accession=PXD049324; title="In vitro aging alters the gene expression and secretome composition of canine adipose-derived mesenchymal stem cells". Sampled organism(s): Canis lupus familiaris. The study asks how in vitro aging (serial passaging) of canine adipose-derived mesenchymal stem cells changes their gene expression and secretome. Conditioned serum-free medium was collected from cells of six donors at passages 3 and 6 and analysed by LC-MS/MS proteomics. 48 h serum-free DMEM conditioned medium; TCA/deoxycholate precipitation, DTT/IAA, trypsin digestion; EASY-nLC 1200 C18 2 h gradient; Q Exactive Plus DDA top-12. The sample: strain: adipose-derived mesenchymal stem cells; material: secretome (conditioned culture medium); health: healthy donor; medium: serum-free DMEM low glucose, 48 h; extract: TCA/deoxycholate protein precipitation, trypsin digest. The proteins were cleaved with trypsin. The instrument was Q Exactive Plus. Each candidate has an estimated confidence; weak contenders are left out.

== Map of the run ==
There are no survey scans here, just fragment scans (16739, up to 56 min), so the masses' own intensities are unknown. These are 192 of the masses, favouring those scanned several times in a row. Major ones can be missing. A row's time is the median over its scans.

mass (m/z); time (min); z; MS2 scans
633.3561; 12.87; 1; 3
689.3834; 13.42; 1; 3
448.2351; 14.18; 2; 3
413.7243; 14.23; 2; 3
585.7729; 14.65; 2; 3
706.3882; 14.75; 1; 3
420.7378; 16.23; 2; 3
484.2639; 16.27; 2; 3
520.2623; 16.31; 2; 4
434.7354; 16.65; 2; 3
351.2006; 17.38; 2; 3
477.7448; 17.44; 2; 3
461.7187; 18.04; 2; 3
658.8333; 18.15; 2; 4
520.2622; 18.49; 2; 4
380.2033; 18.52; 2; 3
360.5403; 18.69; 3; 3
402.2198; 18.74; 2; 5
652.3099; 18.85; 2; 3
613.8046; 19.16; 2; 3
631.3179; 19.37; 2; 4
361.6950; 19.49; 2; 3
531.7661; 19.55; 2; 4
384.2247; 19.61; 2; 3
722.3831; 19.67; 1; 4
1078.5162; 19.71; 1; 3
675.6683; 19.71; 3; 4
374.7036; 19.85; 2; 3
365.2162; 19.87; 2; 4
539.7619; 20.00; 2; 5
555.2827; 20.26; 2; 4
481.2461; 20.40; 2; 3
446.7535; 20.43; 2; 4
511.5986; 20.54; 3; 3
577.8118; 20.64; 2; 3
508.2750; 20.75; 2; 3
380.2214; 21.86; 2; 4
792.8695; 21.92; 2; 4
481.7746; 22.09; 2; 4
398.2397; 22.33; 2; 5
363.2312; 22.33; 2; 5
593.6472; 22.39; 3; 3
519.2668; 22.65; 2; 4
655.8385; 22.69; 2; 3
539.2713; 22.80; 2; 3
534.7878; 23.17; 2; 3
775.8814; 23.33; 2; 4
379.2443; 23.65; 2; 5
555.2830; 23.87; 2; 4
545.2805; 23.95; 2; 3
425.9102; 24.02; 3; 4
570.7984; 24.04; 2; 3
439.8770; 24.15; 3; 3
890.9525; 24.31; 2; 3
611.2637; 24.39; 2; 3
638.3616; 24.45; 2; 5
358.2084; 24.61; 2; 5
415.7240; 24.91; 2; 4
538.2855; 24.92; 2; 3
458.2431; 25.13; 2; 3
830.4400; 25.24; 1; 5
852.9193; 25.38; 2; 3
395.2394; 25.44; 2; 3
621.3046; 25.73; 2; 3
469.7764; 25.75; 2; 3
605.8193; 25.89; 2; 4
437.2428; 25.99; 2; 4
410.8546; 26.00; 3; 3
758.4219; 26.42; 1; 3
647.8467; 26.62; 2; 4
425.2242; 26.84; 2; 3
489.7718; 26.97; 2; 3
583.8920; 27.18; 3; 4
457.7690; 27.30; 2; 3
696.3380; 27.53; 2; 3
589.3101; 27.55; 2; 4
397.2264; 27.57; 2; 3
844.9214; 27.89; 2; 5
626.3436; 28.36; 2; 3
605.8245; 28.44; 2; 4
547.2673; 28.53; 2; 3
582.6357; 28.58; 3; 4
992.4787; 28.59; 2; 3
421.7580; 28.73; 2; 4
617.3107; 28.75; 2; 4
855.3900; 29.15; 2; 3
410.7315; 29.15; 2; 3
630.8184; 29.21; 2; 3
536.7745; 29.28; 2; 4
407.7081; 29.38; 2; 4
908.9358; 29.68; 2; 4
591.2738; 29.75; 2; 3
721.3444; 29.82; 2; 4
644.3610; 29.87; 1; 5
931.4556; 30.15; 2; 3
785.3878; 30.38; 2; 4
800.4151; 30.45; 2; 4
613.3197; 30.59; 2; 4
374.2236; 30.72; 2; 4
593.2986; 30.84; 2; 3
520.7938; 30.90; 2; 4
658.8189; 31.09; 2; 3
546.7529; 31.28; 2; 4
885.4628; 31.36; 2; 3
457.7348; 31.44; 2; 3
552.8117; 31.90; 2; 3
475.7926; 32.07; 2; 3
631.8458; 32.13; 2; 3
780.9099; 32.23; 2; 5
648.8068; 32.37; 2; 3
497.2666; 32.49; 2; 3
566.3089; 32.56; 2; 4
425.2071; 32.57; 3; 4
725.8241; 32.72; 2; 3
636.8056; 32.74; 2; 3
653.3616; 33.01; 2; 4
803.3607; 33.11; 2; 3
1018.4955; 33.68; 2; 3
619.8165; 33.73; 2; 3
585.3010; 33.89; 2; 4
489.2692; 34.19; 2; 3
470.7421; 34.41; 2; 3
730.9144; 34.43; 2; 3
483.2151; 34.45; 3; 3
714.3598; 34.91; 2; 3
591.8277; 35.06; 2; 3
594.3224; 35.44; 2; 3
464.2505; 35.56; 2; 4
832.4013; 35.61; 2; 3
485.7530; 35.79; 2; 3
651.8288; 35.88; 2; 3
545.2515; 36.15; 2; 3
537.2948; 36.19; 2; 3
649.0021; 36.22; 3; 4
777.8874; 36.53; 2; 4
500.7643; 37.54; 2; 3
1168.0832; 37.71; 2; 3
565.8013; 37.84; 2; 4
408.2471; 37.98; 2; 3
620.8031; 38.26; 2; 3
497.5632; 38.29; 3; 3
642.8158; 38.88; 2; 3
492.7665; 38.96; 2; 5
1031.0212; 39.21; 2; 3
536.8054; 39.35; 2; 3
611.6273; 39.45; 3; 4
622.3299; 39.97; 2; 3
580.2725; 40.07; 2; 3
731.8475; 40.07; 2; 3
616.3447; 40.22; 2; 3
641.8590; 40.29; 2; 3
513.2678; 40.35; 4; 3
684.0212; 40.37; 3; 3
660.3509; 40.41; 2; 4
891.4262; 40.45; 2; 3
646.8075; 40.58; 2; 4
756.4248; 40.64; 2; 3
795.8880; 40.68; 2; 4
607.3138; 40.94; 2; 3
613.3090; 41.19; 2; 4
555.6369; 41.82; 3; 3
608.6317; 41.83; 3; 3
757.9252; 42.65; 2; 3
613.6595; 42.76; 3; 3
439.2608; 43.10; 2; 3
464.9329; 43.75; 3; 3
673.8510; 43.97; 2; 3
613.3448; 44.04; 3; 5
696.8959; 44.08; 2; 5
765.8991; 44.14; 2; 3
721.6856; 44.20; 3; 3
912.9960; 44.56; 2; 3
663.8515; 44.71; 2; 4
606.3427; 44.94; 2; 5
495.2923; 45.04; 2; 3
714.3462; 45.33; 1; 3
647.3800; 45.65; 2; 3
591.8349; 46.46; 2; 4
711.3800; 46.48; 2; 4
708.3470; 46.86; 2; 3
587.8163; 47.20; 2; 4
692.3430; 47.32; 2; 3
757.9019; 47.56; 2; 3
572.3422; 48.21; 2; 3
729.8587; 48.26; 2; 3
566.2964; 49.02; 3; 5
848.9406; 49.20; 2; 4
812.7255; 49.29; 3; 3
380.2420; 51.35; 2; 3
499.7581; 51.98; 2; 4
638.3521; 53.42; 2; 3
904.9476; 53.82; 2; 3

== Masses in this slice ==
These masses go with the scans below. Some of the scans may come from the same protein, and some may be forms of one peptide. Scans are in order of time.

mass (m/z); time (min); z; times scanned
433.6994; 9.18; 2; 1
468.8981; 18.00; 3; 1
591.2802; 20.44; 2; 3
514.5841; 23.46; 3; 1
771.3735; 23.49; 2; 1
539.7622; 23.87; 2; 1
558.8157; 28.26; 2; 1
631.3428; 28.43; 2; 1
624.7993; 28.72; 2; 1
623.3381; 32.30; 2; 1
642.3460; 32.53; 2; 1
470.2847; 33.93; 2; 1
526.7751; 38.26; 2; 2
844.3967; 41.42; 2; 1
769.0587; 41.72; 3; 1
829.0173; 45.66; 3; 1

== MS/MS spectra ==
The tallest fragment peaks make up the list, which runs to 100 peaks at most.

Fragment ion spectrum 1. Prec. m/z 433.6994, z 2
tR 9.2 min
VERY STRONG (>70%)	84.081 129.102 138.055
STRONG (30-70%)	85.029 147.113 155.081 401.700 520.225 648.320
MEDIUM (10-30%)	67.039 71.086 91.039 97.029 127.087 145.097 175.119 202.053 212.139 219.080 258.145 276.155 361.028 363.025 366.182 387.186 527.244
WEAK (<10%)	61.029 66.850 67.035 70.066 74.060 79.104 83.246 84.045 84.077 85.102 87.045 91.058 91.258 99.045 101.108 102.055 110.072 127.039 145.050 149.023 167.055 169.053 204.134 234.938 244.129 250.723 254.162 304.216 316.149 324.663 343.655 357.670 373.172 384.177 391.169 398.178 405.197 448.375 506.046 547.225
Top hit: AM(ox)KDEEK
Conf.: 0.99
From: Ras-related protein SEC4 (TPM4, A0A8I3Q4E9)
Annotated peaks:
- E-H2O immonium, 84.045
- K-NH3 immonium, 84.081
- K immonium, 101.108
- E immonium, 102.055
- y1-H2O, 129.102
- y1, 147.113
- b2-CH4SO, 155.081
- b2, 219.080
- y2-H2O, 258.145
- y2, 276.155
- y5-NH3(2+), 316.149
- y5(2+), 324.663
- y6-CH4SO(2+), 366.182
- KDE internal, 373.172
- y3-H2O, 387.186
- y6(2+), 398.178
- precursor-CH4SO(2+), 401.700
- y3, 405.197
- y4, 520.225
- b5-CH4SO, 527.244
- y5, 648.320

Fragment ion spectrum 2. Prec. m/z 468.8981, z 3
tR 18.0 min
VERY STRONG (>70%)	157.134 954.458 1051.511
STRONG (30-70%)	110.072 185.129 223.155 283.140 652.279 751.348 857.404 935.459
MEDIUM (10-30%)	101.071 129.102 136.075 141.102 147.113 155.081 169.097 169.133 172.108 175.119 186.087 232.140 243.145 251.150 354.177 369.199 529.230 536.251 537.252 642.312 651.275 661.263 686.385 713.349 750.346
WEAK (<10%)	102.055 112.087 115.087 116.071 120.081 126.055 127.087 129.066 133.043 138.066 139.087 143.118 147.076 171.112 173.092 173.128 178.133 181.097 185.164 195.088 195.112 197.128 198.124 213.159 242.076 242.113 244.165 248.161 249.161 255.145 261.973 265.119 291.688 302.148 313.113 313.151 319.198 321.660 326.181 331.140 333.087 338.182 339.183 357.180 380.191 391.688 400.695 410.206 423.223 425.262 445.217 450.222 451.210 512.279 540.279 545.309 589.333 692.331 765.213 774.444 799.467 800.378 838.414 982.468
Top hit: APGQPPGSALC(cam)HGR
Conf.: 0.99
From: Integrin beta-like protein 1 (ITGBL1, A0A8C0M999)
Annotated peaks:
- Q immonium, 101.071
- H immonium, 110.072
- R-NH3 immonium, 112.087
- C(cam) immonium, 133.043
- a2, 141.102
- b2, 169.097
- y1, 175.119
- a3, 198.124
- y2, 232.140
- PGS internal, 242.113
- y4(2+), 265.119
- PGQ internal, 283.140
- y5-NH3(2+), 313.151
- y5(2+), 321.660
- a4, 326.181
- b4, 354.177
- y6(2+), 357.180
- y3, 369.199
- PGQP internal, 380.191
- y7-H2O(2+), 391.688
- y7(2+), 400.695
- PPGSA internal, 410.206
- y13(3+), 445.217
- y4, 529.230
- y5, 642.312
- b8, 692.331
- y6, 713.349
- y7, 800.378
- y8, 857.404
- y9, 954.458
- y10, 1051.511

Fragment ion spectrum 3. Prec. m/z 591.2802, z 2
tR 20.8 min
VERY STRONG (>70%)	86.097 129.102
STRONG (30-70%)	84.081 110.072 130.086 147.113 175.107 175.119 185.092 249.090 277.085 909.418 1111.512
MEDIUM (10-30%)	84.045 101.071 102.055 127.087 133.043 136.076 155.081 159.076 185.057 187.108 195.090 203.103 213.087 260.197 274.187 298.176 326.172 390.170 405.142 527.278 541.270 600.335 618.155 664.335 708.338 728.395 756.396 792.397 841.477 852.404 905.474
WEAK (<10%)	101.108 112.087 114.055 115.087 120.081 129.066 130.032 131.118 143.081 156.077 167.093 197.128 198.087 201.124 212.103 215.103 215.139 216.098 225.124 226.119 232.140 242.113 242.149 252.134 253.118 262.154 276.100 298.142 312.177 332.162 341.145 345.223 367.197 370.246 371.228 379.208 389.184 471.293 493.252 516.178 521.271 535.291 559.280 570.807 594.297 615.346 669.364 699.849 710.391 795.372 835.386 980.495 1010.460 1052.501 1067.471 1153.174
Top hit: M(ox)EIQEM(ox)QLK
Conf.: 0.50
Competing matches: M(ox)ELQEM(ox)QLK (0.50)
From: Ras-related protein SEC4 (TPM4, A0A8I3Q4E9)
Annotated peaks, taking the likeliest candidate:
- E-H2O immonium, 84.045
- K-NH3 immonium, 84.081
- L/I immonium, 86.097
- Q immonium, 101.071
- K immonium, 101.108
- E immonium, 102.055
- y1-H2O, 129.102
- y1-NH3, 130.086
- y1, 147.113
- b2-CH4SO, 213.087
- a2, 249.090
- y2, 260.197
- b2, 277.085
- b3-CH4SO, 326.172
- y3-H2O, 370.246
- y3-NH3, 371.228
- M(ox)QL internal, 389.184
- b3, 390.170
- QEM(ox) internal, 405.142
- y4-CH4SO, 471.293
- y4, 535.291
- precursor-CH4SO(2+), 559.280
- y5-CH4SO, 600.335
- y5, 664.335
- y6-CH4SO, 728.395
- y6, 792.397
- y7-CH4SO, 841.477
- y7, 905.474

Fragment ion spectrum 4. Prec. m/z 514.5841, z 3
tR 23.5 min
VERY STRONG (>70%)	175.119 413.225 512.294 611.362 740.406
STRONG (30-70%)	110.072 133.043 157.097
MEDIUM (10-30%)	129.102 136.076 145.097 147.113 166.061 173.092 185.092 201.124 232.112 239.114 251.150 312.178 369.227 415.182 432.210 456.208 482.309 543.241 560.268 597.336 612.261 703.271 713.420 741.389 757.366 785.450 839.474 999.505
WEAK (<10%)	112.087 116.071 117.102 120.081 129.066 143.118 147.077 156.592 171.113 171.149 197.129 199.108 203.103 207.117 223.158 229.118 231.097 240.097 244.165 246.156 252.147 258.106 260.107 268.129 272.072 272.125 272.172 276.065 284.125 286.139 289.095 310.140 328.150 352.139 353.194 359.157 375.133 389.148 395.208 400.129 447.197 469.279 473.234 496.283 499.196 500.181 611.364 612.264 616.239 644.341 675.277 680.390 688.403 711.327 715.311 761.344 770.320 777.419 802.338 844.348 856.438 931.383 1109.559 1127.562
Top hit: SPTEQC(cam)VEVVTHR
Conf.: 0.95
From: Urokinase plasminogen activator surface receptor (LOC119876004, A0A8P0SAA6)
Annotated peaks:
- H immonium, 110.072
- R-NH3 immonium, 112.087
- C(cam) immonium, 133.043
- y2(2+), 156.592
- a2, 157.097
- PT-CO internal, 171.113
- y1, 175.119
- b2, 185.092
- PT internal, 199.108
- VT internal, 201.124
- TE-CO internal, 203.103
- y3(2+), 207.117
- VE internal, 229.118
- TE internal, 231.097
- C(cam)V-CO internal, 232.112
- TH internal, 239.114
- C(cam)V internal, 260.107
- b3-H2O, 268.129
- b3, 286.139
- QC(cam) internal, 289.095
- PTE-H2O internal, 310.140
- y2, 312.178
- PTE internal, 328.150
- TEQ internal, 359.157
- C(cam)VE internal, 389.148
- y3, 413.225
- b4, 415.182
- PTEQ internal, 456.208
- y4, 512.294
- b5, 543.241
- y5, 611.362
- PTEQC(cam) internal, 616.239
- a6, 675.277
- b6, 703.271
- PTEQC(cam)V internal, 715.311
- y6, 740.406
- b7, 802.338
- y7, 839.474
- b8, 931.383
- y8, 999.505
- y9-H2O, 1109.559
- y9, 1127.562
Probable second peptide in the scan: TAVC(cam)DIPPR, charge 2, m/z 514.76; its peaks: b2 173.092, y2 272.172, y3 369.227, y4 482.309, y5 597.336, y6 757.366, y7 856.438

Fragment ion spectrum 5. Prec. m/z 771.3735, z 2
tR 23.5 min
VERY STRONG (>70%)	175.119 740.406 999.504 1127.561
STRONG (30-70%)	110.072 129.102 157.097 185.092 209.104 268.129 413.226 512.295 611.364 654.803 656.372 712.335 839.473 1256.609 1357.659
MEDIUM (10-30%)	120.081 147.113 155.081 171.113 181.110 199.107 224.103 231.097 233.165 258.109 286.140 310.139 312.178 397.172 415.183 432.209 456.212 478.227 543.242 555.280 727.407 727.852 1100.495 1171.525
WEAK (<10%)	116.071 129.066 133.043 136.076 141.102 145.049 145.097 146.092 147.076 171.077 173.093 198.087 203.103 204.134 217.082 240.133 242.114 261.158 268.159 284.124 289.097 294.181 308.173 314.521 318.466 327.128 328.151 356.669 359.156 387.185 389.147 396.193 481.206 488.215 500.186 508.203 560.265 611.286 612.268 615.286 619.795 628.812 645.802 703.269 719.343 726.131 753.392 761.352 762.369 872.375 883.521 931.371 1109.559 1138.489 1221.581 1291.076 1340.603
The same neutral mass as scan 4, in a different charge state and at about the same time. Recurring here: scan 4's y2, y3, y4, y5, y6, y7, y8 and y9.
Top hit: SPTEQC(cam)VEVVTHR
Conf.: 0.99
From: Urokinase plasminogen activator surface receptor (LOC119876004, A0A8P0SAA6)
Annotated peaks:
- H immonium, 110.072
- C(cam) immonium, 133.043
- a2, 157.097
- PT-CO internal, 171.113
- y1, 175.119
- b2, 185.092
- PT internal, 199.107
- TE-CO internal, 203.103
- TE internal, 231.097
- EQ internal, 258.109
- b3-H2O, 268.129
- b3, 286.140
- QC(cam) internal, 289.097
- PTE-H2O internal, 310.139
- y2, 312.178
- PTE internal, 328.151
- TEQ internal, 359.156
- a4, 387.185
- C(cam)VE internal, 389.147
- b4-H2O, 397.172
- y3, 413.226
- b4, 415.183
- PTEQ internal, 456.212
- C(cam)VEV internal, 488.215
- y4, 512.295
- b5, 543.242
- y9-H2O(2+), 555.280
- y5, 611.364
- y10(2+), 628.812
- b6, 703.269
- y12-NH3(2+), 719.343
- y12(2+), 727.852
- y6, 740.406
- precursor-H2O(2+), 762.369
- y7, 839.473
- y8, 999.504
- y9-H2O, 1109.559
- y9, 1127.561
- y10, 1256.609
- y11, 1357.659

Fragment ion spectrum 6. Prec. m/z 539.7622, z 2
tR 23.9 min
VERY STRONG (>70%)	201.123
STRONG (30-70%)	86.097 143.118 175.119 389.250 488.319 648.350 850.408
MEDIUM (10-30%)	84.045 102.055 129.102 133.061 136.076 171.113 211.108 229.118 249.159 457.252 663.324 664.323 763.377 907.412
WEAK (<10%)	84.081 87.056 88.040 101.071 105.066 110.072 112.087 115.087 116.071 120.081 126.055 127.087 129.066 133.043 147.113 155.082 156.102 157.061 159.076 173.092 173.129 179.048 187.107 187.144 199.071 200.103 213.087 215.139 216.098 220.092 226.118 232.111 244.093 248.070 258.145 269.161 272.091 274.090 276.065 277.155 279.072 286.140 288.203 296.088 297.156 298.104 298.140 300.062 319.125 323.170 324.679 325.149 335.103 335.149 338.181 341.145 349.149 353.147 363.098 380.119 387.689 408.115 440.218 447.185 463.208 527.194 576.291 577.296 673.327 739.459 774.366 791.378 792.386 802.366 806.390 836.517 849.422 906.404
Top hit: GLDQSLQC(cam)R with an M+2 precursor
Conf.: 0.75
Competing matches: something unlisted (0.25)
From: Urokinase plasminogen activator surface receptor (LOC119876004, A0A8P0SAA6), if the peptide is right
Annotated peaks:
- Q-NH3 immonium, 84.045
- L/I immonium, 86.097
- D immonium, 88.040
- Q immonium, 101.071
- R-NH3 immonium, 112.087
- C(cam) immonium, 133.043
- a2, 143.118
- b2, 171.113
- y1, 175.119
- a3, 258.145
- b3, 286.140
- y2, 335.149
- y3, 463.208
- y4, 576.291
- y4 iso1, 577.296
- y5, 663.324
- y5 iso1, 664.323
- y6, 791.378
- y6 iso1, 792.386
- y7, 906.404
- y7 iso1, 907.412

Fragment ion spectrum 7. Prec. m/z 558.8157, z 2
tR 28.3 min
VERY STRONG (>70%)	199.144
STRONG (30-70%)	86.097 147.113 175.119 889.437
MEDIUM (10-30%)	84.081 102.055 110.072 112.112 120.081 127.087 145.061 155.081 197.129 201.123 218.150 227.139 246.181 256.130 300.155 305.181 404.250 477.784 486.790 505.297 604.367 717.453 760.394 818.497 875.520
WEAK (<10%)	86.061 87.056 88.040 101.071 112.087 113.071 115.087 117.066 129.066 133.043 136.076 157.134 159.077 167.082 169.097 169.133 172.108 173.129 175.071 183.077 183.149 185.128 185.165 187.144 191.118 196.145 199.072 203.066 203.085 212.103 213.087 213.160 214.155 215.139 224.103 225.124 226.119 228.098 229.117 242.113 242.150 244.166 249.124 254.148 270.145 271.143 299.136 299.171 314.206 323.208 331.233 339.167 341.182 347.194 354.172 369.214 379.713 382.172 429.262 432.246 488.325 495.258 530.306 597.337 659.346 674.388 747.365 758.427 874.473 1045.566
Top hit: SGPGTLVTVSAK
Conf.: 0.99
From: Signal regulatory protein alpha (SIRPA, A0A8I3S2M3)
Annotated peaks:
- K-NH3 immonium, 84.081
- L/I immonium, 86.097
- a2, 117.066
- b2, 145.061
- y1, 147.113
- y2-NH3, 201.123
- GPG internal, 212.103
- y2, 218.150
- b3-H2O, 224.103
- b3, 242.113
- PGT internal, 256.130
- b4, 299.136
- y3, 305.181
- TLV internal, 314.206
- PGTL internal, 369.214
- b5-H2O, 382.172
- y4, 404.250
- y9-H2O(2+), 429.262
- y10-H2O(2+), 477.784
- y10(2+), 486.790
- b6-H2O, 495.258
- y5, 505.297
- y6, 604.367
- y7, 717.453
- y8, 818.497
- y9, 875.520

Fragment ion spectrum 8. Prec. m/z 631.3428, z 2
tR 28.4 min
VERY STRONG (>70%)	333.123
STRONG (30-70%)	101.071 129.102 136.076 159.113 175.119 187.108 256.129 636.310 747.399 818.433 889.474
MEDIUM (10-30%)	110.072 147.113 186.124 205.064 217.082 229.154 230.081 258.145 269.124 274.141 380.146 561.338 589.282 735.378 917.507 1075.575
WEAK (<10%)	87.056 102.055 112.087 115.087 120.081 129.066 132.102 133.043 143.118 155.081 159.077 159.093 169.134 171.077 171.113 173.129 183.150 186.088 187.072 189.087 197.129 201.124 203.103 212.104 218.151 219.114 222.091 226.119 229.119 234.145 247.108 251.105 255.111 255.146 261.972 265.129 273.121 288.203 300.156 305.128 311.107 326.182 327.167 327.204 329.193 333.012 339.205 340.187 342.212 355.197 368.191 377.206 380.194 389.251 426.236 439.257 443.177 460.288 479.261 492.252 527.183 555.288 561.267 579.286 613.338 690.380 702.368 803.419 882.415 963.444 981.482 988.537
Top hit: SVSVAAGETATLR
Conf.: 0.99
From: Signal regulatory protein alpha (SIRPA, A0A8I3S2M3)
Annotated peaks:
- E immonium, 102.055
- R-NH3 immonium, 112.087
- a2, 159.113
- y1, 175.119
- b2, 187.108
- b3-H2O, 256.129
- SVA internal, 258.145
- b3, 274.141
- y2, 288.203
- b4-H2O, 355.197
- y3, 389.251
- b5-H2O, 426.236
- y4, 460.288
- y5, 561.338
- y6, 690.380
- y7, 747.399
- y8, 818.433
- y9, 889.474
- y10, 988.537
- y11, 1075.575
Probable second peptide in the scan: TDYM(ox)VGSYGPR, charge 2, m/z 631.28; its peaks: b2 217.082, y3 329.193, b3 380.146, b4 527.183, y5 579.286, y6 636.310, y7 735.378, y8 882.415

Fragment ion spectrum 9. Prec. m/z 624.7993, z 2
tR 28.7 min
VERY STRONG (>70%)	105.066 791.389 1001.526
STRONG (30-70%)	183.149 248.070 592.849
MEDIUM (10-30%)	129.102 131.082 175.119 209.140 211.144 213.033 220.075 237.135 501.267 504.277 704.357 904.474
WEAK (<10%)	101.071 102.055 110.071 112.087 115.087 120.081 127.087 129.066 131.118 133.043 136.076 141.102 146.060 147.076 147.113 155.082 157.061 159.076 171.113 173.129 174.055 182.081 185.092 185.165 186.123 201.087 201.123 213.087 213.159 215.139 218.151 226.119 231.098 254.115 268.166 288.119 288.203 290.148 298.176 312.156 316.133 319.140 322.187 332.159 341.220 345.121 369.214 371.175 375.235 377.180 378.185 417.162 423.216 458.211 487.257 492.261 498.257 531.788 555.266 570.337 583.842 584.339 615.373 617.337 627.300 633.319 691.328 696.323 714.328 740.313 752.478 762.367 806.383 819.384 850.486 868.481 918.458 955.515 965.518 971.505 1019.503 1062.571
Top hit: SC(cam)PLSAEESIR
Conf.: 0.99
From: Integrin beta-like protein 1 (ITGBL1, A0A8C0M999)
Annotated peaks:
- E immonium, 102.055
- R-NH3 immonium, 112.087
- C(cam) immonium, 133.043
- y1, 175.119
- a2, 220.075
- b2, 248.070
- SAE internal, 288.119
- y2, 288.203
- PLS internal, 298.176
- b3, 345.121
- PLSA internal, 369.214
- C(cam)PL internal, 371.175
- y3, 375.235
- SAEE internal, 417.162
- b4, 458.211
- y9-H2O(2+), 492.261
- PLSAE internal, 498.257
- y9(2+), 501.267
- y4, 504.277
- PLSAEE internal, 627.300
- y5, 633.319
- y6, 704.357
- y7, 791.389
- y8, 904.474
- y9, 1001.526

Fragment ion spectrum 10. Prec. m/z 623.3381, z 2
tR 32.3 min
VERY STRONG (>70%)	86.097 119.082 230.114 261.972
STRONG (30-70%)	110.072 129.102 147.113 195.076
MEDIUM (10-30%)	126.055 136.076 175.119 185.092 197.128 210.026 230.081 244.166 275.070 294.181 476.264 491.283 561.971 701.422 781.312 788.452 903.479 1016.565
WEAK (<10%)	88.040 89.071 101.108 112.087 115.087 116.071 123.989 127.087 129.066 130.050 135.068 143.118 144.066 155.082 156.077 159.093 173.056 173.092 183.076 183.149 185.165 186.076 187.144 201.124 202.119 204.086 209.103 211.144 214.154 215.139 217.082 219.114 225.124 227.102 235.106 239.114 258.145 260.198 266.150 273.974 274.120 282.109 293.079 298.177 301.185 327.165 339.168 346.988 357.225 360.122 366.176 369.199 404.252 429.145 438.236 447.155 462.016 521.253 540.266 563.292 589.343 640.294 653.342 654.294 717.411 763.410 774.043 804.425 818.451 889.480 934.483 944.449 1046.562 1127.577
Top hit: TQIDSPLSGTVK
Conf.: 0.99
From: Vascular cell adhesion protein 1 (VCAM1, Q28260)
Annotated peaks:
- L/I immonium, 86.097
- D immonium, 88.040
- K immonium, 101.108
- y1-H2O, 129.102
- y1, 147.113
- a2, 202.119
- b2, 230.114
- LSG internal, 258.145
- SPL internal, 298.177
- y4, 404.252
- y5, 491.283
- y7, 701.422
- y8, 788.452
- y9, 903.479
- y10, 1016.565

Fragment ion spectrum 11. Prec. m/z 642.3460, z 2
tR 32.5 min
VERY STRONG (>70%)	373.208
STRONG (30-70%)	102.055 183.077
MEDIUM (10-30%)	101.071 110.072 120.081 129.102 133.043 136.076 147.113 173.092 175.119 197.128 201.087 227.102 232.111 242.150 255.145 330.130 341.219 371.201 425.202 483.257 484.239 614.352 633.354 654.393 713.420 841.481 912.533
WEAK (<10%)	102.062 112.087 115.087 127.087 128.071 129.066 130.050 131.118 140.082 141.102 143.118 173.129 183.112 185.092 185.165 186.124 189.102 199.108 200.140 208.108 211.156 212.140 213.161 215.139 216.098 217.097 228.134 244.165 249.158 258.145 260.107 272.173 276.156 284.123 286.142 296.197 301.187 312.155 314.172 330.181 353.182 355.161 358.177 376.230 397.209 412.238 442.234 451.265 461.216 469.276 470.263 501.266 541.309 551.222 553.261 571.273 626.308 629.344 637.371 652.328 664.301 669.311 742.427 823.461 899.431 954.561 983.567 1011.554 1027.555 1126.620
Top hit: EAELQVIQPEK
Conf.: 0.99
From: Signal regulatory protein alpha (SIRPA, A0A8I3S2M3)
Annotated peaks:
- Q immonium, 101.071
- a1, 102.055
- y1-H2O, 129.102
- y1, 147.113
- a2, 173.092
- b2-H2O, 183.077
- VI-CO internal, 185.165
- PE-CO internal, 199.108
- QV-CO internal, 200.140
- b2, 201.087
- VI internal, 213.161
- PE internal, 227.102
- QV internal, 228.134
- LQ internal, 242.150
- y2-H2O, 258.145
- y2, 276.156
- AEL internal, 314.172
- b3, 330.130
- LQV internal, 341.219
- QPE internal, 355.161
- y3, 373.208
- y7-H2O(2+), 412.238
- b4-H2O, 425.202
- y8-NH3(2+), 469.276
- ELQV internal, 470.263
- y4-H2O, 483.257
- y4-NH3, 484.239
- y4, 501.266
- b5-H2O, 553.261
- b5, 571.273
- y5, 614.352
- b6-H2O, 652.328
- y6, 713.420
- y7-H2O, 823.461
- y7, 841.481
- y8, 954.561

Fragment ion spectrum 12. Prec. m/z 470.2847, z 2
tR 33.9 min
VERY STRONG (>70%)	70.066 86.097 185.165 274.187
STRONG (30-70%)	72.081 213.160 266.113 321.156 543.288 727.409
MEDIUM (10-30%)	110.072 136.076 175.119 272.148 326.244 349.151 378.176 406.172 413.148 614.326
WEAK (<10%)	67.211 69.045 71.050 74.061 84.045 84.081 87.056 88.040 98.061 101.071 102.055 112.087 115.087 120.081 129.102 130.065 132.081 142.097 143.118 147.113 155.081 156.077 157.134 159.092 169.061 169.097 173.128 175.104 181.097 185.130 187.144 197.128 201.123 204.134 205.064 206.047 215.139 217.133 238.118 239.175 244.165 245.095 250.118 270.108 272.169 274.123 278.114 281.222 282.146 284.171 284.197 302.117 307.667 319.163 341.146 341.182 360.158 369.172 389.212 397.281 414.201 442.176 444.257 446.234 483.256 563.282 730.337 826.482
Top hit: LVLAPGDVR
Conf.: 0.99
From: Signal regulatory protein alpha (SIRPA, A0A8I3S2M3)
Annotated peaks:
- P immonium, 70.066
- V immonium, 72.081
- L/I immonium, 86.097
- D immonium, 88.040
- R-NH3 immonium, 112.087
- PG internal, 155.081
- LA-CO internal, 157.134
- AP internal, 169.097
- y1, 175.119
- LA internal, 185.130
- a2, 185.165
- b2, 213.160
- PGD internal, 270.108
- y5(2+), 272.148
- y2, 274.187
- VLA internal, 284.197
- y6(2+), 307.667
- b3, 326.244
- APGD internal, 341.146
- y3, 389.212
- b4, 397.281
- y4, 446.234
- y5, 543.288
- y6, 614.326
- y7, 727.409
- y8, 826.482

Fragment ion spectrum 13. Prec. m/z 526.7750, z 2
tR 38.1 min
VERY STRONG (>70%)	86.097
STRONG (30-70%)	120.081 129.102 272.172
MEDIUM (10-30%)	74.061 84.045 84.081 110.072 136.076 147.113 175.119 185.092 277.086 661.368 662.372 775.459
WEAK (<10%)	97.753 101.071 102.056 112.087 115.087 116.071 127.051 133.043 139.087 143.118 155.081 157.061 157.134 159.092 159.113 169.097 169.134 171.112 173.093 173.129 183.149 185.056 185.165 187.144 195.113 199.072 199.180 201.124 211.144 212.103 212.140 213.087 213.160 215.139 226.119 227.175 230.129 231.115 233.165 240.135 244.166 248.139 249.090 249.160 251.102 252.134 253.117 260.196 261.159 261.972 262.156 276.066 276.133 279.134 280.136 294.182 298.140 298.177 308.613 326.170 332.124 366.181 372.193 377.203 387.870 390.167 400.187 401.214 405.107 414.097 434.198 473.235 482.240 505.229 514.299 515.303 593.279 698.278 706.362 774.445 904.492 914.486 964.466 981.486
Top hit: M(ox)EIFLEPR with an M+2 precursor
Conf.: 0.90
From: Vascular cell adhesion protein 1 (VCAM1, Q28260)
Annotated peaks:
- E-H2O immonium, 84.045
- L/I immonium, 86.097
- E immonium, 102.056
- R-NH3 immonium, 112.087
- F immonium, 120.081
- y1, 175.119
- b2-CH4SO, 213.087
- a2, 249.090
- y2, 272.172
- b2, 277.086
- b3-CH4SO, 326.170
- b3, 390.167
- y3, 401.214
- y4, 514.299
- y4 iso1, 515.303
- y5, 661.368
- y5 iso1, 662.372
- y6, 774.445

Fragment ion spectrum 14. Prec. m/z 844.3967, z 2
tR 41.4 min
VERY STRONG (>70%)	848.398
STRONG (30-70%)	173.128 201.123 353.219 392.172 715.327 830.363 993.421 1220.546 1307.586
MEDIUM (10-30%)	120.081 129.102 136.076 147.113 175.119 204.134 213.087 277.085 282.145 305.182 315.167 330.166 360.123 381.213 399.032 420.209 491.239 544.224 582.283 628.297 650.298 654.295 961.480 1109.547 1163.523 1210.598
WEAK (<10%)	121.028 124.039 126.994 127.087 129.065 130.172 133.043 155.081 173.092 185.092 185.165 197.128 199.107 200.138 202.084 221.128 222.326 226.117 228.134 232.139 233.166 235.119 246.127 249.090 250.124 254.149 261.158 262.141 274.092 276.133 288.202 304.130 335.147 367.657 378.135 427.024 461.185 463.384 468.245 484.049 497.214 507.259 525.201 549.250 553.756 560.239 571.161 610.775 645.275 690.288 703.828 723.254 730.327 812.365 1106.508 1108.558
Top hit: SLEM(ox)TFIPTTEDTGK with an M+2 precursor
Conf.: 0.90
From: Vascular cell adhesion protein 1 (VCAM1, Q28260)
Annotated peaks:
- F immonium, 120.081
- y1-H2O, 129.102
- y1, 147.113
- a2, 173.128
- b2, 201.123
- y2, 204.134
- y3, 305.182
- b3, 330.166
- EM(ox)T-H2O internal, 360.123
- EM(ox)T internal, 378.135
- y4, 420.209
- EM(ox)TF internal, 525.201
- PTTED internal, 544.224
- y5, 549.250
- b5-H2O, 560.239
- PTTEDT internal, 645.275
- y6, 650.298
- y8, 848.398
- y9, 961.480
- y10, 1108.558

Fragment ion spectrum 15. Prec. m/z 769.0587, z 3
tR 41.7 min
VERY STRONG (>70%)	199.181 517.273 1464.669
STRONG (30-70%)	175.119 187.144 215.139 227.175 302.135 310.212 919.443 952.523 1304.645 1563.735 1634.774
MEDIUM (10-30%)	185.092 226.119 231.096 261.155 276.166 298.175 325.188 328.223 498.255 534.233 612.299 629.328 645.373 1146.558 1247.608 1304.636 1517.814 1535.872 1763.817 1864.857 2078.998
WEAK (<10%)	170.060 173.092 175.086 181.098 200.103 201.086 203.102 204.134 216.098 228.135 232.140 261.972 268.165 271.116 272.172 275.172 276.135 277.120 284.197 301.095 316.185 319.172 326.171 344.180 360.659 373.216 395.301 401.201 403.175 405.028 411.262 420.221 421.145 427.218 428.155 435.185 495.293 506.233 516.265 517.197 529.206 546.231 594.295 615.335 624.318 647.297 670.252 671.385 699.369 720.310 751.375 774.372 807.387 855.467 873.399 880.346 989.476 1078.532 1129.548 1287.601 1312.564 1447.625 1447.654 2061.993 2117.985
Top hit: IITLTEAVC(cam)GTNLC(cam)NKPTSGR
Conf.: 0.99
From: Urokinase plasminogen activator surface receptor (LOC119876004, A0A8P0SAA6)
Annotated peaks:
- EA-CO internal, 173.092
- y1, 175.119
- IT-CO internal, 187.144
- a2, 199.181
- EA internal, 201.086
- TE-CO internal, 203.102
- IT internal, 215.139
- TN internal, 216.098
- b2, 227.175
- NL internal, 228.135
- TE internal, 231.096
- y2, 232.140
- TLT-H2O internal, 298.175
- TEA internal, 302.135
- b3-H2O, 310.212
- TLT internal, 316.185
- y3, 319.172
- LTE-H2O internal, 326.171
- b3, 328.223
- LTE internal, 344.180
- TEAV internal, 401.201
- C(cam)NK internal, 403.175
- y4, 420.221
- y5, 517.273
- y11(2+), 624.318
- y6, 645.373
- y16-H2O(2+), 873.399
- y8, 919.443
- y18(2+), 989.476
- y10-NH3, 1129.548
- y10, 1146.558
- y11, 1247.608
- y12-NH3, 1287.601
- y12, 1304.636
- y13-NH3, 1447.654
- y13, 1464.669
- y14, 1563.735
- y15, 1634.774
- y16, 1763.817
- y17, 1864.857
- y19, 2078.998

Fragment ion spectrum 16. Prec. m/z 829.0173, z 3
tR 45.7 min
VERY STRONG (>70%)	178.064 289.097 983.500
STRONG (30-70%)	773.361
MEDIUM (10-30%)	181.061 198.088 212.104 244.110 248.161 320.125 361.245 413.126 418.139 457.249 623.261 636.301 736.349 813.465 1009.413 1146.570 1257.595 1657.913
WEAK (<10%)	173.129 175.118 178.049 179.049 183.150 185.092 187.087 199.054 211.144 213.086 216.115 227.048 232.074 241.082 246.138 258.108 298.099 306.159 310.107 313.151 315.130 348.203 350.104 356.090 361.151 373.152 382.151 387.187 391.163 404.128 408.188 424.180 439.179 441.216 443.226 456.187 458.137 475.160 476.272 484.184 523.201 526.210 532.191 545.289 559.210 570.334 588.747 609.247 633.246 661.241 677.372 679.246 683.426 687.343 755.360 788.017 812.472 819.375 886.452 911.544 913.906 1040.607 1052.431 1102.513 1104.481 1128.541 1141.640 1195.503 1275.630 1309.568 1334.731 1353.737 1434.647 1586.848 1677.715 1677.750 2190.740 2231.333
Top hit: C(cam)QEGWFGDAC(cam)QYPIHC(cam)DLTK
Conf.: 0.99
From: Integrin beta-like protein 1 (ITGBL1, A0A8C0M999)
Annotated peaks:
- y2, 248.161
- b2, 289.097
- QEG internal, 315.130
- FGD internal, 320.125
- PIH internal, 348.203
- y3, 361.245
- EGW internal, 373.152
- y6(2+), 387.187
- FGDA internal, 391.163
- HC(cam)D internal, 413.126
- b3, 418.139
- b4-NH3, 458.137
- b4, 475.160
- y4, 476.272
- AC(cam)QY internal, 523.201
- IHC(cam)D internal, 526.210
- PIHC(cam)D internal, 623.261
- a5, 633.246
- y5, 636.301
- b5, 661.241
- PIHC(cam)DL internal, 736.349
- y6, 773.361
- y7, 886.452
- y8, 983.500
- y9, 1146.570
- y10-NH3, 1257.595
- y11, 1434.647
- y14, 1677.750

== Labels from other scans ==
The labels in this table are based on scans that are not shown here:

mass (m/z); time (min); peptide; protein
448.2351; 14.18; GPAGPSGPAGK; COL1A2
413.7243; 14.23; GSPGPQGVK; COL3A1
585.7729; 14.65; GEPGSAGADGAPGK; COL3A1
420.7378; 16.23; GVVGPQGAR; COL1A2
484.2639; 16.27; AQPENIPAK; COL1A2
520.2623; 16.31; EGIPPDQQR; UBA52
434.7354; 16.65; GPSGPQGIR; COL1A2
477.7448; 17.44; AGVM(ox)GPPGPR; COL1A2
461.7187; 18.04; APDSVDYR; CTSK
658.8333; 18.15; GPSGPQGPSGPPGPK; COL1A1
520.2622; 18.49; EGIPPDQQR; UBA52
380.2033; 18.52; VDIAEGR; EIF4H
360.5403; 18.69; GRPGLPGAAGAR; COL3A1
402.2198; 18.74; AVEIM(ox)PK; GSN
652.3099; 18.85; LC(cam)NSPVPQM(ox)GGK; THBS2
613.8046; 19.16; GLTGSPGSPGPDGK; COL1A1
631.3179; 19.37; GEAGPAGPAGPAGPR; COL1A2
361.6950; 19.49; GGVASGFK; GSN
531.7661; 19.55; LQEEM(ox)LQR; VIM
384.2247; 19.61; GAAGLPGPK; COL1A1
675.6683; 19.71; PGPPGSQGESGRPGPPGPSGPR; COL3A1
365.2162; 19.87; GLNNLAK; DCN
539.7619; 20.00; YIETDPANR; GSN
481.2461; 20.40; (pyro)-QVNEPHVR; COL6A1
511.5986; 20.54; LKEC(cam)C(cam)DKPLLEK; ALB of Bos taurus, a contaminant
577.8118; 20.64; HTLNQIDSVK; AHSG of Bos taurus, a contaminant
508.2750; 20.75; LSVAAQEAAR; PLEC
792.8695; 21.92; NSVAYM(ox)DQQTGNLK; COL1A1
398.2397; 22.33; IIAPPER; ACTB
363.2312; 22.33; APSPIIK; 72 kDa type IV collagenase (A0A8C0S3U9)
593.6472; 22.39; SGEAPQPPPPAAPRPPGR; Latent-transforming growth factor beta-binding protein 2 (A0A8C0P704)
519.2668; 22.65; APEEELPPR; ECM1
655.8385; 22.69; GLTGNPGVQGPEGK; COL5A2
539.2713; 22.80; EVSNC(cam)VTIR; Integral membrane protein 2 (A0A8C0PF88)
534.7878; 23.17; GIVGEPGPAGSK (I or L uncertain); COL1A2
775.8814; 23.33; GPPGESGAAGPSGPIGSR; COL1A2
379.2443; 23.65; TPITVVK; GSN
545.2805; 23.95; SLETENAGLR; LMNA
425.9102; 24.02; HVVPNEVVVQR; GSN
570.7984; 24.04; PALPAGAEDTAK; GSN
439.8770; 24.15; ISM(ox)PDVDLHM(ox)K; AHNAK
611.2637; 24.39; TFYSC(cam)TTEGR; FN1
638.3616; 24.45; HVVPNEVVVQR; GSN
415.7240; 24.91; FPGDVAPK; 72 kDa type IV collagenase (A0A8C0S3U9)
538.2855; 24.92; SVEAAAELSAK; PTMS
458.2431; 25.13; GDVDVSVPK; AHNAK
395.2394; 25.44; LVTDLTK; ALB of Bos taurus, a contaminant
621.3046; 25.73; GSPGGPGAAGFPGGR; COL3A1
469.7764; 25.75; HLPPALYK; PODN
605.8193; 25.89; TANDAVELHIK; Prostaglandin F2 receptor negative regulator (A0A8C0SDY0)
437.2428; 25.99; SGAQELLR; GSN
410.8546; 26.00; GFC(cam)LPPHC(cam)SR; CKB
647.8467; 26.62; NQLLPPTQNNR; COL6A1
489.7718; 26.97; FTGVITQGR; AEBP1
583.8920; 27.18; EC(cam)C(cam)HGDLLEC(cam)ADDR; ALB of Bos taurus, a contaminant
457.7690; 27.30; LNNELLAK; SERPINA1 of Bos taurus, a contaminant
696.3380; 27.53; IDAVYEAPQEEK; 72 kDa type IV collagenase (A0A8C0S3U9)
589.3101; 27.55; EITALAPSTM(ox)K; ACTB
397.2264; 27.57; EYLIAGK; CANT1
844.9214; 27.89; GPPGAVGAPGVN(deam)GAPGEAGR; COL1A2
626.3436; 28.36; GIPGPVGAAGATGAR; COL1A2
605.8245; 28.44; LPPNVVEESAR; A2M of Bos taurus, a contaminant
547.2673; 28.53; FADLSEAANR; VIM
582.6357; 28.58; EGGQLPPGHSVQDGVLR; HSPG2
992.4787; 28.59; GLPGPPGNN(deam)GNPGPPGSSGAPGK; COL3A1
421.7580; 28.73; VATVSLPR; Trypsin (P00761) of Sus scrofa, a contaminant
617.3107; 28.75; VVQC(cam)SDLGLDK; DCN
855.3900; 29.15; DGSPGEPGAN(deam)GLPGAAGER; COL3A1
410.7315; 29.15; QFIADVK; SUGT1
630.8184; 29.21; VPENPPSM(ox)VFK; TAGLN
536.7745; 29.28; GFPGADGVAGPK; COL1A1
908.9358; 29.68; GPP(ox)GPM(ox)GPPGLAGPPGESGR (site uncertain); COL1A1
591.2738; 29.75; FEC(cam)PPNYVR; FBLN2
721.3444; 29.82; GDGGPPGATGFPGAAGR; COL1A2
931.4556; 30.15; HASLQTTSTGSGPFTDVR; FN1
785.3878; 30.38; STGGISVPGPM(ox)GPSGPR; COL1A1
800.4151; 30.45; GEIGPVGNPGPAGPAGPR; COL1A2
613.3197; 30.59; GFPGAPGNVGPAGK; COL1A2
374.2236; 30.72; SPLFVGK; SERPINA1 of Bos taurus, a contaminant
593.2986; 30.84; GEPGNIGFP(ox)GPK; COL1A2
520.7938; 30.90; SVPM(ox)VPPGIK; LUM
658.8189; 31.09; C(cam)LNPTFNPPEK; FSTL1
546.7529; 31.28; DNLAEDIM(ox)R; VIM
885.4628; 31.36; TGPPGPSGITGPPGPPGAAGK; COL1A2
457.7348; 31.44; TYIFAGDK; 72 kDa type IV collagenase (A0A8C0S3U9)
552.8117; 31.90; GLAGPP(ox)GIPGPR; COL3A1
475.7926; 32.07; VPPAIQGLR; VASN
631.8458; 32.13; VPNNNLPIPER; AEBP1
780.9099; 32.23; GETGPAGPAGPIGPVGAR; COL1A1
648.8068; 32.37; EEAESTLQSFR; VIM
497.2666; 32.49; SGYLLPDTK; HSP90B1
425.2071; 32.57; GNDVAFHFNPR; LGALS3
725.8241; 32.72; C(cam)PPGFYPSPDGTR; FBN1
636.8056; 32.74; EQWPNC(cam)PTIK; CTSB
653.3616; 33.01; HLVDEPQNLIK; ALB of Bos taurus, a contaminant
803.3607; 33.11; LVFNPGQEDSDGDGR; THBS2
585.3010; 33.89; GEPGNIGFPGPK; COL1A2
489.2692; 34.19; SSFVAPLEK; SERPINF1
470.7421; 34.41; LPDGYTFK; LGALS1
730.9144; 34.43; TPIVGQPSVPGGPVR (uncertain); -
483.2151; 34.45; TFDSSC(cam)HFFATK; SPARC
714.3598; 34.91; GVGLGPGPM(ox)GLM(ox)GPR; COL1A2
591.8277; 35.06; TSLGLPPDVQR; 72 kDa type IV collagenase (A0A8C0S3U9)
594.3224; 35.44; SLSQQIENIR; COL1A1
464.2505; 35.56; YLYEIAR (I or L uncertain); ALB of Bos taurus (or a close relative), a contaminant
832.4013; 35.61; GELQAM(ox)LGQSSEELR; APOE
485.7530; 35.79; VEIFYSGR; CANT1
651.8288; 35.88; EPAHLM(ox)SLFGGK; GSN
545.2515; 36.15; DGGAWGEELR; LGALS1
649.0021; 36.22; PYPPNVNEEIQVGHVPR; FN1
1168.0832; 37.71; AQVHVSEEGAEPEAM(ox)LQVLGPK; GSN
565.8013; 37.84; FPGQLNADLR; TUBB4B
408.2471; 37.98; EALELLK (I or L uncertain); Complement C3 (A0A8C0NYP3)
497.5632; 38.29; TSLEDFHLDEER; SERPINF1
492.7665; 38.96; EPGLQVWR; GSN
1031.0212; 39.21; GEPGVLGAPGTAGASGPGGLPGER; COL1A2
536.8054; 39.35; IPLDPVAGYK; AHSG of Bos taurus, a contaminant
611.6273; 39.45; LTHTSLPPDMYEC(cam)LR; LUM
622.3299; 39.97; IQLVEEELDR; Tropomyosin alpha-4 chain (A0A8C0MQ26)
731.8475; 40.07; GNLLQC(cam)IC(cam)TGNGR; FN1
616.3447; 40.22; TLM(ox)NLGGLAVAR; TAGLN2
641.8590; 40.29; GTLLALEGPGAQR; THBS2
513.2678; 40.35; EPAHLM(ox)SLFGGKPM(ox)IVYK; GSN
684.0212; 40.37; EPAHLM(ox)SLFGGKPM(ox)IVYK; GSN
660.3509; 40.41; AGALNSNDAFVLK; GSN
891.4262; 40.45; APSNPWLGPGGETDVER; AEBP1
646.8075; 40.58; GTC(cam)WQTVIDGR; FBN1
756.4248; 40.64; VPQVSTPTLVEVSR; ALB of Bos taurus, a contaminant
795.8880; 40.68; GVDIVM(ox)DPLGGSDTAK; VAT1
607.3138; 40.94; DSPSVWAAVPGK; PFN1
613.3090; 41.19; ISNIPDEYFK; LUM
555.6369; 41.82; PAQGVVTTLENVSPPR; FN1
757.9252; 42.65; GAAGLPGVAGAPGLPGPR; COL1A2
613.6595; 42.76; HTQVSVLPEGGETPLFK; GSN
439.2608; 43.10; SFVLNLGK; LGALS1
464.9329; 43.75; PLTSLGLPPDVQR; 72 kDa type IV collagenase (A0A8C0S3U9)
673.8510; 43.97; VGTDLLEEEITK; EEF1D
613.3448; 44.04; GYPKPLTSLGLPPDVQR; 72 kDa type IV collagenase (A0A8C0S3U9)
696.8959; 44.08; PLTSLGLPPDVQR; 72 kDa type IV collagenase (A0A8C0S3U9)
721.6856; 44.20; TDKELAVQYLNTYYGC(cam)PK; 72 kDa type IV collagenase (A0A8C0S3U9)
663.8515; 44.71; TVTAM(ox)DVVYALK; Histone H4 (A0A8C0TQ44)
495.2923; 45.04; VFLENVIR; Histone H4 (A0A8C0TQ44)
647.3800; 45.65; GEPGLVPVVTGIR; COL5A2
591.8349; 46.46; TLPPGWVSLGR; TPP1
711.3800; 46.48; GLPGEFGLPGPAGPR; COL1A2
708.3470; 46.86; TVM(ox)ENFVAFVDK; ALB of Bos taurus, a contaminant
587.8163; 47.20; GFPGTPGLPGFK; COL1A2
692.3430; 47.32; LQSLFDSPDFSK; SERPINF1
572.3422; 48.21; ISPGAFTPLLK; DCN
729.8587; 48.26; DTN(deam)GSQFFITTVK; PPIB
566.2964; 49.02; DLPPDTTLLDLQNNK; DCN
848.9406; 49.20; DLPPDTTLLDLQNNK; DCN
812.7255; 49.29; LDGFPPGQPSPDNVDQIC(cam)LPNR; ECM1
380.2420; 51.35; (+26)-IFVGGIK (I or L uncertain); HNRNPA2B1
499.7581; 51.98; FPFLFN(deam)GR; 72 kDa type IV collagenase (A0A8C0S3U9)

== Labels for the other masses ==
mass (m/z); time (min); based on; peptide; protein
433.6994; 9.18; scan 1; AM(ox)KDEEK; TPM4
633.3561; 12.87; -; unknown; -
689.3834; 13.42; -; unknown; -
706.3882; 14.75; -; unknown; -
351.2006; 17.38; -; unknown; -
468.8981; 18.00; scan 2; APGQPPGSALC(cam)HGR; ITGBL1
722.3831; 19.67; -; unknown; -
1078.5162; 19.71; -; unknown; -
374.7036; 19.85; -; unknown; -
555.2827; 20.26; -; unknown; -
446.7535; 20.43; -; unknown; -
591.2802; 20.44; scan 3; M(ox)EIQEM(ox)QLK (I or L uncertain); TPM4
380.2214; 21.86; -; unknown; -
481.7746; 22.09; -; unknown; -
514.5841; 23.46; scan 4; SPTEQC(cam)VEVVTHR; Urokinase plasminogen activator surface receptor (A0A8P0SAA6)
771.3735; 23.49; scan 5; SPTEQC(cam)VEVVTHR; Urokinase plasminogen activator surface receptor (A0A8P0SAA6)
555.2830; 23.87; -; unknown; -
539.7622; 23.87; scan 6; GLDQSLQC(cam)R with an M+2 precursor (uncertain); Urokinase plasminogen activator surface receptor (A0A8P0SAA6), if the peptide is right
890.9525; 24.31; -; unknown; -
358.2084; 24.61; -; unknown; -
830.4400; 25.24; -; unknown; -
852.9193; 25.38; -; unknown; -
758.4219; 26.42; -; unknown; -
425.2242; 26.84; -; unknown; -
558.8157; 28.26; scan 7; SGPGTLVTVSAK; SIRPA
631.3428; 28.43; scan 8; SVSVAAGETATLR; SIRPA
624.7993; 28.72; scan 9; SC(cam)PLSAEESIR; ITGBL1
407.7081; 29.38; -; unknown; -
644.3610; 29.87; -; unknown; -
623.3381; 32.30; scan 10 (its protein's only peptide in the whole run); TQIDSPLSGTVK; VCAM1 (rests on one peptide)
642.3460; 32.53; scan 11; EAELQVIQPEK; SIRPA
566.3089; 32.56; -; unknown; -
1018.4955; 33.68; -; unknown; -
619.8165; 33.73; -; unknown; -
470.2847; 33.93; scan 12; LVLAPGDVR; SIRPA
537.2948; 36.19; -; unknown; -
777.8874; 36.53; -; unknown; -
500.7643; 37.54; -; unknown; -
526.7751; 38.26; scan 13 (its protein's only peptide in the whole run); M(ox)EIFLEPR with an M+2 precursor; VCAM1 (rests on one peptide)
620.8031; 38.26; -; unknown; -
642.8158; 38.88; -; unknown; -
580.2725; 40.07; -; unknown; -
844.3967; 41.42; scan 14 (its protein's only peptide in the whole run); SLEM(ox)TFIPTTEDTGK with an M+2 precursor; VCAM1 (rests on one peptide)
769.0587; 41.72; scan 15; IITLTEAVC(cam)GTNLC(cam)NKPTSGR; Urokinase plasminogen activator surface receptor (A0A8P0SAA6)
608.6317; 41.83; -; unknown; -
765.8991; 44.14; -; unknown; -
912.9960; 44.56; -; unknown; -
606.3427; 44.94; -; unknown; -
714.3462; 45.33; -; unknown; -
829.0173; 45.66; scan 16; C(cam)QEGWFGDAC(cam)QYPIHC(cam)DLTK; ITGBL1
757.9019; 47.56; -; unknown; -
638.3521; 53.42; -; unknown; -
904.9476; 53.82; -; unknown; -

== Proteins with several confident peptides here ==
- Scans 1 and 3: 2 peptides of Ras-related protein SEC4 (TPM4, A0A8I3Q4E9). These scans cover residues 98-113 of its 387 residues.
- Scans 2, 9 and 16: 3 peptides of Integrin beta-like protein 1 (ITGBL1, A0A8C0M999). These scans cover residues 53-66, 117-136 and 315-325 of its 499 residues.
- Scans 4, 5 and 15: 2 peptides of Urokinase plasminogen activator surface receptor (LOC119876004, A0A8P0SAA6). These scans cover residues 125-145 and 181-193 of its 374 residues. Scan 6 may belong here too.
- Scans 7, 8, 11 and 12: 4 peptides of Signal regulatory protein alpha (SIRPA, A0A8I3S2M3). These scans cover residues 31-54, 135-146 and 214-222 of its 506 residues.
- Scans 10, 13 and 14: 3 peptides of Vascular cell adhesion protein 1 (VCAM1, Q28260). These scans cover residues 27-34, 349-360 and 465-479 of its 739 residues.